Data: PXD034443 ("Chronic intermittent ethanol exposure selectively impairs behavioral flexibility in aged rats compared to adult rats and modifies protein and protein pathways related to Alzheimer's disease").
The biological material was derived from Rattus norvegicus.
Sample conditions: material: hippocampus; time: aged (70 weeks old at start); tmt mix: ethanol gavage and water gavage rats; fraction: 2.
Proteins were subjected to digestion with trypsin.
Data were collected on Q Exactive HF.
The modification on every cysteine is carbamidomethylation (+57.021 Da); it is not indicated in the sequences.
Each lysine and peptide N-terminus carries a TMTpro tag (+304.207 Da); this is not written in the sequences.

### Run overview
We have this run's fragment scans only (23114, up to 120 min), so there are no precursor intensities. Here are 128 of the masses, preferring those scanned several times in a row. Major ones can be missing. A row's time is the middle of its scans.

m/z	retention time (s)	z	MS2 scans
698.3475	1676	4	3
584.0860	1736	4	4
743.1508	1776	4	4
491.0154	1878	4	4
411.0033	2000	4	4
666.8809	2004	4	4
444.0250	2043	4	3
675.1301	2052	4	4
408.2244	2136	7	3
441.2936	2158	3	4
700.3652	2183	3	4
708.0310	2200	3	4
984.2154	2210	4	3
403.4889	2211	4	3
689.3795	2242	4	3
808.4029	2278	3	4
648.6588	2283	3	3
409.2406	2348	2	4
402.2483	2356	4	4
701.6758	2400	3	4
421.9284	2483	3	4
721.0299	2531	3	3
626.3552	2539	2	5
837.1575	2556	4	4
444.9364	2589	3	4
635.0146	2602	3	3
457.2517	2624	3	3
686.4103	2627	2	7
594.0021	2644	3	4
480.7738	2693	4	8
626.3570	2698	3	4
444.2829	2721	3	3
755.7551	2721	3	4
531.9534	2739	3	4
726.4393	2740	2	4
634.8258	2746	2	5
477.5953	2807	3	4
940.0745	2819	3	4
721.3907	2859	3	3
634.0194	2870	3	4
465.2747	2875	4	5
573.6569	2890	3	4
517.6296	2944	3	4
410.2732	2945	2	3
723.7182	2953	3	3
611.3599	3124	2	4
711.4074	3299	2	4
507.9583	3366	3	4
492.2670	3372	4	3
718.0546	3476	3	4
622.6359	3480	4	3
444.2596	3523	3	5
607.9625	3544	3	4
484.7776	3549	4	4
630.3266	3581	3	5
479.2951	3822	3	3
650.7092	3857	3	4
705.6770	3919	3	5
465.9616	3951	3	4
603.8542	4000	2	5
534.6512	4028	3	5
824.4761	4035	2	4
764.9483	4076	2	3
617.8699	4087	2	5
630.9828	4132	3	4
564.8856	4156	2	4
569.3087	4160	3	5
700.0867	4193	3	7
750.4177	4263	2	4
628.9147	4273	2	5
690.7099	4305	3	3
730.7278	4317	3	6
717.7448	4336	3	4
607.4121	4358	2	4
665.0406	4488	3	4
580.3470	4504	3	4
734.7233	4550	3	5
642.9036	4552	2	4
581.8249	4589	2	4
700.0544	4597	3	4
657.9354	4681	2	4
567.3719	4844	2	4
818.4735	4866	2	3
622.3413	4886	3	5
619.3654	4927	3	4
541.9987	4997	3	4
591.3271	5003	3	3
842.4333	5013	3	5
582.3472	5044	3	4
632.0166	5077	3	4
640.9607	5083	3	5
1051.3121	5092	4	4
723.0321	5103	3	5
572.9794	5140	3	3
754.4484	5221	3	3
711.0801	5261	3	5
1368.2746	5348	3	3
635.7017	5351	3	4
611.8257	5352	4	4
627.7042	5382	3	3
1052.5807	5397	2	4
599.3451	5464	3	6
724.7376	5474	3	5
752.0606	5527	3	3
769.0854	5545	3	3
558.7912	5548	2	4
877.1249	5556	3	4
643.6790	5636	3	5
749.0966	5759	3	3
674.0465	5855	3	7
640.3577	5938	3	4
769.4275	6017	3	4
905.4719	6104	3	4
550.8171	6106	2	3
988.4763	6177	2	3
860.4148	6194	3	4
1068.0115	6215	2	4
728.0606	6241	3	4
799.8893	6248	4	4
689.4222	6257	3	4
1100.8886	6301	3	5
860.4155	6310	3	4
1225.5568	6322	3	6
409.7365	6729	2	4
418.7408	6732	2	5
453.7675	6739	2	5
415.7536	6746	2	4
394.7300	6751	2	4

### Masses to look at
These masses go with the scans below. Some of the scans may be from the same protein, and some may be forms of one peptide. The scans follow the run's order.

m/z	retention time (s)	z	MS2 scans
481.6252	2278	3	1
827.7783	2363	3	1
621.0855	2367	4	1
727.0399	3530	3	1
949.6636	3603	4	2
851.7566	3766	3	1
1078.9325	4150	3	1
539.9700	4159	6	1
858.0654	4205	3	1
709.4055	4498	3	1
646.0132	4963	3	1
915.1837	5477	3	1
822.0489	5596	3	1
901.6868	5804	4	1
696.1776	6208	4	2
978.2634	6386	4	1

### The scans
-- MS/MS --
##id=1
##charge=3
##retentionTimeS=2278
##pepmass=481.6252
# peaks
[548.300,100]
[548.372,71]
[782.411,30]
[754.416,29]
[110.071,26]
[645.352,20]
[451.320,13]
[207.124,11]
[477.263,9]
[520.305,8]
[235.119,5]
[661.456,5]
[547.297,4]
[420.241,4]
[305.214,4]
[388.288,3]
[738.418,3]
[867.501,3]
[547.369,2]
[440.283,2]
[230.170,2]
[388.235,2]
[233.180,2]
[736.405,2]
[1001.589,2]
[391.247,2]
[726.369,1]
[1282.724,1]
Candidate peptides:
1. N[+0.9840]GAPHLPK (confidence 99%)
Labelled peaks: 451.320 (y1), 548.372 (y2), 661.456 (y3), 420.241 (b1), 477.263 (b2), 548.300 (b3), 645.352 (b4), 782.411 (b5), 391.247 (y4-NH3 2+), 520.305 (a3), 754.416 (a5), 207.124 (internal PH-CO), 235.119 (internal PH), 110.071 (imm(H)), 305.214 (cleaved tag)

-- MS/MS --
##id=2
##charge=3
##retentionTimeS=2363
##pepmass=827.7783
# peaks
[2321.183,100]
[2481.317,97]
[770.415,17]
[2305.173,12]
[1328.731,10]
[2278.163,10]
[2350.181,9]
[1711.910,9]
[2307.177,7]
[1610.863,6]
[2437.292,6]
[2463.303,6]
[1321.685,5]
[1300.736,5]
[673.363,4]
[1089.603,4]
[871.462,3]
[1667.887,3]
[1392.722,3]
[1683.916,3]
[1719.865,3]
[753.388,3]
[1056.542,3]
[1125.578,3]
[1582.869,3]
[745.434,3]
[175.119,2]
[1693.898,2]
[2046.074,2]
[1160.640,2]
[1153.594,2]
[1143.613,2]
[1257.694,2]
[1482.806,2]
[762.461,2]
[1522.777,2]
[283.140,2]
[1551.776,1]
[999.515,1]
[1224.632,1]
Candidate peptides:
1. MVARPTEAPAPGQTPPAATASR (confidence 99%)
Labelled peaks: 175.119 (y1), 673.363 (y7), 770.415 (y8), 871.462 (y9), 999.515 (y10), 1056.542 (y11), 1153.594 (y12), 1224.632 (y13), 1321.685 (y14), 1392.722 (y15), 1719.865 (y18), 2046.074 (y21), 762.461 (b4), 1089.603 (b7), 1160.640 (b8), 1257.694 (b9), 1328.731 (b10), 1482.806 (b12), 1610.863 (b13), 1711.910 (b14), 753.388 (y8-NH3), 745.434 (b4-NH3), 1143.613 (b8-NH3), 1693.898 (b14-H2O), 1300.736 (a10), 1582.869 (a13), 1683.916 (a14), 2481.317 (precursor), 283.140 (internal PGQ)

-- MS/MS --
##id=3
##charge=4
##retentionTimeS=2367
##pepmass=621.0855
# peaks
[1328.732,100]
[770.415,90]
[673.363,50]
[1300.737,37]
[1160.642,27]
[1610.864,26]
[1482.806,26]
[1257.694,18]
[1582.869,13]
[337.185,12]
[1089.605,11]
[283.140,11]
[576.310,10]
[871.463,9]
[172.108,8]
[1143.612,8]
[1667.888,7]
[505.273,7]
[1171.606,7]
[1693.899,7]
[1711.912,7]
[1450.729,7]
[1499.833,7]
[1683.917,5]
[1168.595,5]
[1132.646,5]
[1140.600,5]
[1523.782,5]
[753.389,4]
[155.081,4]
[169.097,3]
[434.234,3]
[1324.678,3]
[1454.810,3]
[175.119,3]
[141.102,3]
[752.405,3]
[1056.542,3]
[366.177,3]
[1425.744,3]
The same neutral mass as scan 2, at another charge and at about the same time. Shared peaks include that scan's b12, b13, b14, y1, y7, y8, y9 and y11.
Candidate peptides:
1. MVARPTEAPAPGQTPPAATASR (confidence 99%)
Labelled peaks: 175.119 (y1), 434.234 (y4), 505.273 (y5), 576.310 (y6), 673.363 (y7), 337.185 (y7 2+), 770.415 (y8), 871.463 (y9), 1056.542 (y11), 1089.605 (b7), 1160.642 (b8), 1257.694 (b9), 1328.732 (b10), 1482.806 (b12), 1610.864 (b13), 1711.912 (b14), 752.405 (y8-H2O), 753.389 (y8-NH3), 1143.612 (b8-NH3), 1693.899 (b14-H2O), 1132.646 (a8), 1300.737 (a10), 1454.810 (a12), 1582.869 (a13), 1683.917 (a14), 141.102 (internal AP-CO), 155.081 (internal PG), 169.097 (internal AP), 283.140 (internal PGQ)

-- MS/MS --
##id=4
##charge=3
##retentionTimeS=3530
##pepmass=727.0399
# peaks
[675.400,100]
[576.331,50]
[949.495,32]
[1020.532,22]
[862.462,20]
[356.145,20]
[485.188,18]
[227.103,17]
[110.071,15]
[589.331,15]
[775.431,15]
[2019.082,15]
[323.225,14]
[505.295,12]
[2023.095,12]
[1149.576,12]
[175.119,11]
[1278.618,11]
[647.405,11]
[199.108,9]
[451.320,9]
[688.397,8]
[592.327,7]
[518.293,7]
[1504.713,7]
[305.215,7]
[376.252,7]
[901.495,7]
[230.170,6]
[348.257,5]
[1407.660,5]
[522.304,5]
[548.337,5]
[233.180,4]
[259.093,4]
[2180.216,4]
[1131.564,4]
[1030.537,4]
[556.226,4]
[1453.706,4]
Candidate peptides:
1. AEAVPEEEASSSVATLER (confidence 99%)
Labelled peaks: 175.119 (y1), 518.293 (y4), 589.331 (y5), 688.397 (y6), 775.431 (y7), 862.462 (y8), 949.495 (y9), 1020.532 (y10), 1149.576 (y11), 1278.618 (y12), 1407.660 (y13), 1504.713 (y14), 376.252 (b1), 505.295 (b2), 576.331 (b3), 675.400 (b4), 901.495 (b6), 1030.537 (b7), 1131.564 (y11-H2O), 348.257 (a1), 548.337 (a3), 647.405 (a4), 199.108 (internal PE-CO), 227.103 (internal PE), 259.093 (internal EE), 356.145 (internal PEE), 485.188 (internal PEEE), 556.226 (internal PEEEA), 305.215 (cleaved tag)

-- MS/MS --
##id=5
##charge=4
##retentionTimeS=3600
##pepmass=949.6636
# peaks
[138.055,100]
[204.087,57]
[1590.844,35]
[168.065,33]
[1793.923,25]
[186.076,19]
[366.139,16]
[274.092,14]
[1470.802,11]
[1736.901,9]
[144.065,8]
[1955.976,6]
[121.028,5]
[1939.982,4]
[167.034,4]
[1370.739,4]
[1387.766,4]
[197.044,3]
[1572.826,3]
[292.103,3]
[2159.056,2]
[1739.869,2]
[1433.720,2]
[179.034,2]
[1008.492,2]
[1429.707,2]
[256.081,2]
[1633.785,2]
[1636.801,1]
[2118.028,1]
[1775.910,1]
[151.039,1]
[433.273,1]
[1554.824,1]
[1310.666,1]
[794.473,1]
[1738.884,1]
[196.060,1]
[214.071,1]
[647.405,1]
Candidate peptides:
1. QTLFFNGTR carrying about 2408 Da of N-glycan of unsettled composition (confidence 90%)
Labelled peaks: 433.273 (b1), 647.405 (b3), 794.473 (b4), 138.055 (HexNAc fragment), 144.065 (HexNAc fragment), 168.065 (HexNAc-2H2O), 186.076 (HexNAc-H2O), 204.087 (HexNAc), 274.092 (NeuAc-H2O), 292.103 (NeuAc), 366.139 (HexHexNAc), 1387.766 (Y0), 1590.844 (Y1), 1793.923 (Y2), 1955.976 (Y3), 2118.028 (Y4)

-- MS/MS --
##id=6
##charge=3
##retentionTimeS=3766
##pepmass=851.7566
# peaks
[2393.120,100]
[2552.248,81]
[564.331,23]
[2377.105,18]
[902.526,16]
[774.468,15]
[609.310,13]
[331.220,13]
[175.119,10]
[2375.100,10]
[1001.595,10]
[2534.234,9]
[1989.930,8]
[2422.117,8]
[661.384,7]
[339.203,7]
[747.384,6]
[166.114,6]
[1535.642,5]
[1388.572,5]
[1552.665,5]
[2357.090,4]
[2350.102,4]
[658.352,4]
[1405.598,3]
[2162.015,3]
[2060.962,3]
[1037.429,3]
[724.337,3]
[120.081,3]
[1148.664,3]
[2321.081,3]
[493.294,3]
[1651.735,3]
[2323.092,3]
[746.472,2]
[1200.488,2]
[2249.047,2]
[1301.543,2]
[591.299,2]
Candidate peptides:
1. STAPIQVFSTYSNEDYDRR (confidence 99%)
Labelled peaks: 175.119 (y1), 331.220 (y2), 166.114 (y2 2+), 609.310 (y4), 724.337 (y5), 1405.598 (y11), 1552.665 (y12), 1651.735 (y13), 1989.930 (y16), 2060.962 (y17), 2162.015 (y18), 493.294 (b2), 564.331 (b3), 661.384 (b4), 774.468 (b5), 902.526 (b6), 1001.595 (b7), 1148.664 (b8), 591.299 (y4-H2O), 1037.429 (y8-NH3), 1200.488 (y9-NH3), 1301.543 (y10-NH3), 1388.572 (y11-NH3), 1535.642 (y12-NH3), 746.472 (a5), 339.203 (internal PIQ), 120.081 (imm(F))

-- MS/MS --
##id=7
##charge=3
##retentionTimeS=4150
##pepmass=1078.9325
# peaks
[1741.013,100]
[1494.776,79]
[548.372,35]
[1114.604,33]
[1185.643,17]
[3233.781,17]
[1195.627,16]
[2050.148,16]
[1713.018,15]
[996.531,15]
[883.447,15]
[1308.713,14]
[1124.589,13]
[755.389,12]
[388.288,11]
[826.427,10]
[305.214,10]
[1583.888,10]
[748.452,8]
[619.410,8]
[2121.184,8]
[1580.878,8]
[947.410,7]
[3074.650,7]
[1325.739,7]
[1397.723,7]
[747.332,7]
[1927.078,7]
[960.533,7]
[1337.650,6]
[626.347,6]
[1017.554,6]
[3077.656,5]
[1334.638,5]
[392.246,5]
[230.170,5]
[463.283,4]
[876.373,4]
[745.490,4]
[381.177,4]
Candidate peptides:
1. SAYEAGIQALKPPDAPGPDEAPK (confidence 99%)
Labelled peaks: 548.372 (y2), 619.410 (y3), 748.452 (y4), 960.533 (y6), 1017.554 (y7), 1114.604 (y8), 1185.643 (y9), 1397.723 (y11), 1494.776 (y12), 1927.078 (y13), 392.246 (b1), 463.283 (b2), 626.347 (b3), 755.389 (b4), 826.427 (b5), 883.447 (b6), 996.531 (b7), 1124.589 (b8), 1195.627 (b9), 1308.713 (b10), 1741.013 (b11), 2050.148 (b14), 2121.184 (b15), 1713.018 (a11), 381.177 (internal PPDA), 745.490 (internal QALK), 305.214 (cleaved tag)

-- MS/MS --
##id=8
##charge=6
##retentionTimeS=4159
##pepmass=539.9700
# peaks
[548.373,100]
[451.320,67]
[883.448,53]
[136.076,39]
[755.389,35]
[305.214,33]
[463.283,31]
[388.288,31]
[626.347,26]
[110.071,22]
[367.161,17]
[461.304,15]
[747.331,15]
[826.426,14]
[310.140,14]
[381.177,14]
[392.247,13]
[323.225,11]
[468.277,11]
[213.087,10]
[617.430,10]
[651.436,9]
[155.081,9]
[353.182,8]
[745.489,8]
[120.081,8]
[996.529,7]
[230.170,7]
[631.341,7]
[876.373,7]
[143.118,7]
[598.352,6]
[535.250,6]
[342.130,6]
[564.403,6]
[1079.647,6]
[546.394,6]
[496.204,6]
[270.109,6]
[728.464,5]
The same neutral mass as scan 7, in a different charge state and at about the same time. Recurring here: that scan's b1, b2, b3, b4, b5, b6, b7 and y2.
Candidate peptides:
1. SAYEAGIQALKPPDAPGPDEAPK (confidence 90%)
Labelled peaks: 451.320 (y1), 548.373 (y2), 392.247 (b1), 463.283 (b2), 626.347 (b3), 755.389 (b4), 826.426 (b5), 883.448 (b6), 996.529 (b7), 598.352 (a3), 155.081 (internal PG), 213.087 (internal PD), 270.109 (internal GPD), 310.140 (internal PPD), 342.130 (internal PDE), 367.161 (internal PGPD), 381.177 (internal PPDA), 496.204 (internal PGPDE), 535.250 (internal PPDAPG), 546.394 (internal LK), 617.430 (internal ALK), 745.489 (internal QALK), 136.076 (imm(Y)), 305.214 (cleaved tag)

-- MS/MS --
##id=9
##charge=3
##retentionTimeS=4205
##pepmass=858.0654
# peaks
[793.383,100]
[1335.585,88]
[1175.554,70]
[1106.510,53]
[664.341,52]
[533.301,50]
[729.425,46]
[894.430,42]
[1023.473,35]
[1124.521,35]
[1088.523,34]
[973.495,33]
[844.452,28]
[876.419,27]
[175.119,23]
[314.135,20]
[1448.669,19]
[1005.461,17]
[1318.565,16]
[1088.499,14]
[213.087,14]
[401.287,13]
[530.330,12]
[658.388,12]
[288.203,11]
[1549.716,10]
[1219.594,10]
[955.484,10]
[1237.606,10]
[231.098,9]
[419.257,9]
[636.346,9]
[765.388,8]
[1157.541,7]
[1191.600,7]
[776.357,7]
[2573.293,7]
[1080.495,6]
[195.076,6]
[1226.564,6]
Candidate peptides:
1. NNMETETLCSDEDAQELLR (confidence 99%)
Labelled peaks: 175.119 (y1), 288.203 (y2), 401.287 (y3), 530.330 (y4), 658.388 (y5), 729.425 (y6), 844.452 (y7), 973.495 (y8), 1088.523 (y9), 1175.554 (y10), 1335.585 (y11), 1448.669 (y12), 1549.716 (y13), 419.257 (b1), 533.301 (b2), 664.341 (b3), 793.383 (b4), 894.430 (b5), 1023.473 (b6), 1124.521 (b7), 1237.606 (b8), 955.484 (y8-H2O), 1157.541 (y10-H2O), 1318.565 (y11-NH3), 776.357 (b4-NH3), 876.419 (b5-H2O), 1005.461 (b6-H2O), 1106.510 (b7-H2O), 1219.594 (b8-H2O), 636.346 (a3), 765.388 (a4), 213.087 (internal ET-H2O), 231.098 (internal ET)

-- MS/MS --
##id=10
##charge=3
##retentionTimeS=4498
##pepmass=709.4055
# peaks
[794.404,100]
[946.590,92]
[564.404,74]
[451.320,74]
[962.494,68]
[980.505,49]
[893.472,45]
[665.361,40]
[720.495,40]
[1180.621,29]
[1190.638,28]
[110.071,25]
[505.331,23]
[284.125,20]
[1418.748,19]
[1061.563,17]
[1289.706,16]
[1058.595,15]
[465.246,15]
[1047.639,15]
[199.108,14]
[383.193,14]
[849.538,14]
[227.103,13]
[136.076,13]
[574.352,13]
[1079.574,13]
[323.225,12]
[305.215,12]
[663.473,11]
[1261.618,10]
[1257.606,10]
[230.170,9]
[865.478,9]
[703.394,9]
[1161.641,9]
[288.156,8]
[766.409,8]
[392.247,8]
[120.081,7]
Candidate peptides:
1. SLCEVSVTPEGVIK (confidence 99%)
Labelled peaks: 451.320 (y1), 564.404 (y2), 663.473 (y3), 720.495 (y4), 849.538 (y5), 946.590 (y6), 1047.639 (y7), 392.247 (b1), 505.331 (b2), 665.361 (b3), 794.404 (b4), 893.472 (b5), 980.505 (b6), 1079.574 (b7), 1180.621 (b8), 962.494 (b6-H2O), 1061.563 (b7-H2O), 766.409 (a4), 865.478 (a5), 199.108 (internal TP), 227.103 (internal PE), 284.125 (internal PEG), 288.156 (internal SVT), 383.193 (internal PEGV), 305.215 (cleaved tag)

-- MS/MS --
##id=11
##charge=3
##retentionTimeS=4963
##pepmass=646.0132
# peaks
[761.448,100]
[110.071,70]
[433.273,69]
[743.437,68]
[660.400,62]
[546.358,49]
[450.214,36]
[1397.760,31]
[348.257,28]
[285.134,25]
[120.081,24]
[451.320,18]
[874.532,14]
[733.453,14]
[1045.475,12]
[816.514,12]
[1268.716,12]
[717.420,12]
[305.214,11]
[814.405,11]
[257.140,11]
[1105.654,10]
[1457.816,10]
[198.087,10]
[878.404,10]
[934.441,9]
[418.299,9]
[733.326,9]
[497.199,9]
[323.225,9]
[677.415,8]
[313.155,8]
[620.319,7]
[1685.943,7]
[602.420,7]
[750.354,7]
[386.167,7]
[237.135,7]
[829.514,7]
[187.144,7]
Candidate peptides:
1. QLNTIQNAEAVHFF (confidence 99%)
Labelled peaks: 313.155 (y2), 450.214 (y3), 620.319 (y5), 934.441 (y8), 433.273 (b1), 546.358 (b2), 660.400 (b3), 761.448 (b4), 874.532 (b5), 1045.475 (y9-NH3), 743.437 (b4-H2O), 733.453 (a4), 237.135 (internal VH), 257.140 (internal HF-CO), 285.134 (internal HF), 386.167 (internal NAEA), 110.071 (imm(H)), 120.081 (imm(F)), 305.214 (cleaved tag)

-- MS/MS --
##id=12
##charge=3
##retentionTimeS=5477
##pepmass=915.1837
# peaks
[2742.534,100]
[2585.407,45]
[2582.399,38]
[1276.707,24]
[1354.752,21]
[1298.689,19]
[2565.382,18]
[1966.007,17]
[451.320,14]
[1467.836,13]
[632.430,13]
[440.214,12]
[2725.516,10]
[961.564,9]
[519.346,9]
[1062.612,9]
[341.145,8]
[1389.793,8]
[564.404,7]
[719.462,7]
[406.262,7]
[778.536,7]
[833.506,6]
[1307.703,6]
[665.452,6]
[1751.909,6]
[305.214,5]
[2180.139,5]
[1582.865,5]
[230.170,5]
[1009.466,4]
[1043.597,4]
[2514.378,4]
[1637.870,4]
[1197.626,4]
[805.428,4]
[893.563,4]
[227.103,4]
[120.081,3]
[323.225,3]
Candidate peptides: no confident match

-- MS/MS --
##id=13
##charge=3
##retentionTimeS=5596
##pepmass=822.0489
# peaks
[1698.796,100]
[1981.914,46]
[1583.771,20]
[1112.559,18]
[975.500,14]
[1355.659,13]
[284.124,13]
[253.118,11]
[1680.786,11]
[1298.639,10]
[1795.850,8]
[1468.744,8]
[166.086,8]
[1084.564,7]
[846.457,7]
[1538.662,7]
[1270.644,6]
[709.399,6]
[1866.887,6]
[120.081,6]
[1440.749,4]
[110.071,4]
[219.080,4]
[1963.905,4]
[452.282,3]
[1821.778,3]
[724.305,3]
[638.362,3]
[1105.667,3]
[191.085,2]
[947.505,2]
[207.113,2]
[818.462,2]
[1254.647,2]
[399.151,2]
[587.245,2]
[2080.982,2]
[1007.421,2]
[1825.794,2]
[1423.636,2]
Candidate peptides:
1. FWAHEHWGLDDPADVMSF (confidence 99%)
Labelled peaks: 166.086 (y1), 253.118 (y2), 452.282 (b1), 638.362 (b2), 709.399 (b3), 846.457 (b4), 975.500 (b5), 1112.559 (b6), 1298.639 (b7), 1355.659 (b8), 1468.744 (b9), 1583.771 (b10), 1698.796 (b11), 1795.850 (b12), 1866.887 (b13), 1981.914 (b14), 2080.982 (b15), 1680.786 (b11-H2O), 1963.905 (b14-H2O), 818.462 (a4), 947.505 (a5), 1084.564 (a6), 1270.644 (a7), 1440.749 (a9), 191.085 (internal MS-CO), 219.080 (internal MS), 284.124 (internal DPA), 399.151 (internal DDPA), 110.071 (imm(H)), 120.081 (imm(F))

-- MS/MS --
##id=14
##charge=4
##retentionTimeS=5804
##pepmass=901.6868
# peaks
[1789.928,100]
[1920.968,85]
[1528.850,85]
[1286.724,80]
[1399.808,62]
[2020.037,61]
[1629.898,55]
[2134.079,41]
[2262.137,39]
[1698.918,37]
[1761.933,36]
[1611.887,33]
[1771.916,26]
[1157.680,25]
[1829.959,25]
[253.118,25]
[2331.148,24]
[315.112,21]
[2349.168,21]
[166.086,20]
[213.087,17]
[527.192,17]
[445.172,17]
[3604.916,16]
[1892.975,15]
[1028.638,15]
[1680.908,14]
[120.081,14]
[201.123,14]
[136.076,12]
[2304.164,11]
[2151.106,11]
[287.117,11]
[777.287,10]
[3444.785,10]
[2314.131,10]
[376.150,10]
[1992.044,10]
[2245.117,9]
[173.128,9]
Candidate peptides:
1. GFSKEELETCMVNQSPGCPDYSILSF (confidence 99%)
Labelled peaks: 166.086 (y1), 253.118 (y2), 1028.638 (b4), 1157.680 (b5), 1286.724 (b6), 1399.808 (b7), 1528.850 (b8), 1629.898 (b9), 1789.928 (b10), 1920.968 (b11), 2020.037 (b12), 2134.079 (b13), 2262.137 (b14), 2349.168 (b15), 1611.887 (b9-H2O), 1771.916 (b10-H2O), 2245.117 (b14-NH3), 2331.148 (b15-H2O), 1761.933 (a10), 1892.975 (a11), 1992.044 (a12), 173.128 (internal SI-CO), 201.123 (internal SI), 213.087 (internal PD), 315.112 (internal PGC), 376.150 (internal PDY), 527.192 (internal PGCPD), 120.081 (imm(F)), 136.076 (imm(Y))

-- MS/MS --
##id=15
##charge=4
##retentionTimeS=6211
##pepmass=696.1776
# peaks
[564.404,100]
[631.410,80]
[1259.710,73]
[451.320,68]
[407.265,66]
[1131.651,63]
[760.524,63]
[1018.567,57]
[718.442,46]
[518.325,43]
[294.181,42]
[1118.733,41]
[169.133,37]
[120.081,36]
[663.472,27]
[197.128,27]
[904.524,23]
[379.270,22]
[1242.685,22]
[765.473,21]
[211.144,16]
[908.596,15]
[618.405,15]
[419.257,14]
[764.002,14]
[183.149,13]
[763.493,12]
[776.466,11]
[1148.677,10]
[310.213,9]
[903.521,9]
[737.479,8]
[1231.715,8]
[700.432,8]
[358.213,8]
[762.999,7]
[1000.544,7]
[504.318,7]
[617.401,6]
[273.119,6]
Candidate peptides:
1. NVLSGQNLQPPVIPLFPVIK (confidence 90%)
Labelled peaks: 451.320 (y1), 564.404 (y2), 663.472 (y3), 760.524 (y4), 419.257 (b1), 518.325 (b2), 631.410 (b3), 718.442 (b4), 903.521 (b6), 700.432 (b4-H2O), 1000.544 (b7-NH3), 169.133 (internal PV-CO), 183.149 (internal IP-CO), 197.128 (internal PV), 211.144 (internal IP), 273.119 (internal SGQ), 294.181 (internal PPV), 310.213 (internal PVI), 358.213 (internal PLF), 407.265 (internal PPVI), 504.318 (internal PPVIP), 617.401 (internal PPVIPL), 120.081 (imm(F))

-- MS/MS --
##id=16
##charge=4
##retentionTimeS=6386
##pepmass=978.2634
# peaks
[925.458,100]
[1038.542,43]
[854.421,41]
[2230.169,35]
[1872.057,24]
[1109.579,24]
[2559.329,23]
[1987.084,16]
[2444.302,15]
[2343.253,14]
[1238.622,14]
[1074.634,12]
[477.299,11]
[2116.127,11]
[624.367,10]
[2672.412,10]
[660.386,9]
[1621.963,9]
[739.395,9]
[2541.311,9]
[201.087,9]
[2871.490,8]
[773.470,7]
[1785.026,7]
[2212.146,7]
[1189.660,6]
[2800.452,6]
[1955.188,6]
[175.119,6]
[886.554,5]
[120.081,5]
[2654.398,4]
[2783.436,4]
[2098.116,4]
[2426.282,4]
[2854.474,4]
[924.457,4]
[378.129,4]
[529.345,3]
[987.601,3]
Candidate peptides:
1. TAFDDAIAELDTLNEDSYKDSTLIMQLLR (confidence 99%)
Labelled peaks: 175.119 (y1), 529.345 (y4), 660.386 (y5), 773.470 (y6), 886.554 (y7), 987.601 (y8), 1074.634 (y9), 1189.660 (y10), 1621.963 (y11), 1785.026 (y12), 1872.057 (y13), 1987.084 (y14), 2116.127 (y15), 2230.169 (y16), 2343.253 (y17), 2444.302 (y18), 2559.329 (y19), 2672.412 (y20), 477.299 (b2), 624.367 (b3), 739.395 (b4), 854.421 (b5), 925.458 (b6), 1038.542 (b7), 1109.579 (b8), 1238.622 (b9), 2098.116 (y15-H2O), 2212.146 (y16-H2O), 2426.282 (y18-H2O), 2541.311 (y19-H2O), 2654.398 (y20-H2O), 2783.436 (y21-H2O), 2854.474 (y22-H2O), 201.087 (internal AE), 378.129 (internal FDD), 120.081 (imm(F))

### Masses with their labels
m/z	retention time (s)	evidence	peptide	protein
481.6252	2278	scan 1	N[+0.9840]GAPHLPK	Rapgef2
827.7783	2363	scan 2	MVARPTEAPAPGQTPPAATASR	Rapgef2
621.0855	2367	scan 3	MVARPTEAPAPGQTPPAATASR	Rapgef2
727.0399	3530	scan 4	AEAVPEEEASSSVATLER	Ppp1r9b
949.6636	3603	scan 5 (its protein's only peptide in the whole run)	QTLFFNGTR carrying about 2408 Da of N-glycan of unsettled composition	Cadm4 (rests on one peptide)
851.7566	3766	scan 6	STAPIQVFSTYSNEDYDRR	Ppp1r9b
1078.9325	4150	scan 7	SAYEAGIQALKPPDAPGPDEAPK	Ppp1r9b
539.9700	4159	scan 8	SAYEAGIQALKPPDAPGPDEAPK	Ppp1r9b
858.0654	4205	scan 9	NNMETETLCSDEDAQELLR	Rapgef2
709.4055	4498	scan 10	SLCEVSVTPEGVIK	Rapgef2
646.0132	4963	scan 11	QLNTIQNAEAVHFF	Abat
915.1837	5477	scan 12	unknown	-
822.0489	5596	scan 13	FWAHEHWGLDDPADVMSF	Abat
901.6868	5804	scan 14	GFSKEELETCMVNQSPGCPDYSILSF	Abat
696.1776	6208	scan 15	NVLSGQNLQPPVIPLFPVIK	Rapgef2
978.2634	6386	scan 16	TAFDDAIAELDTLNEDSYKDSTLIMQLLR	Ywhag

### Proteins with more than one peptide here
- Scans 1, 2, 3, 9, 10 and 15: 5 peptides of Rap guanine nucleotide exchange factor 2 (Rapgef2, F1M386). These scans cover residues 483-490, 651-664, 689-707, 855-874 and 1436-1457 of its 1496 residues.
- Scans 4, 6, 7 and 8: 3 peptides of Neurabin-2 (Ppp1r9b, O35274). These scans cover residues 21-43, 347-364 and 452-470 of its 817 residues.
- Scans 11, 13 and 14: 3 peptides of 4-aminobutyrate aminotransferase, mitochondrial (Abat, P50554). These scans cover residues 61-74, 188-213 and 338-355 of its 500 residues.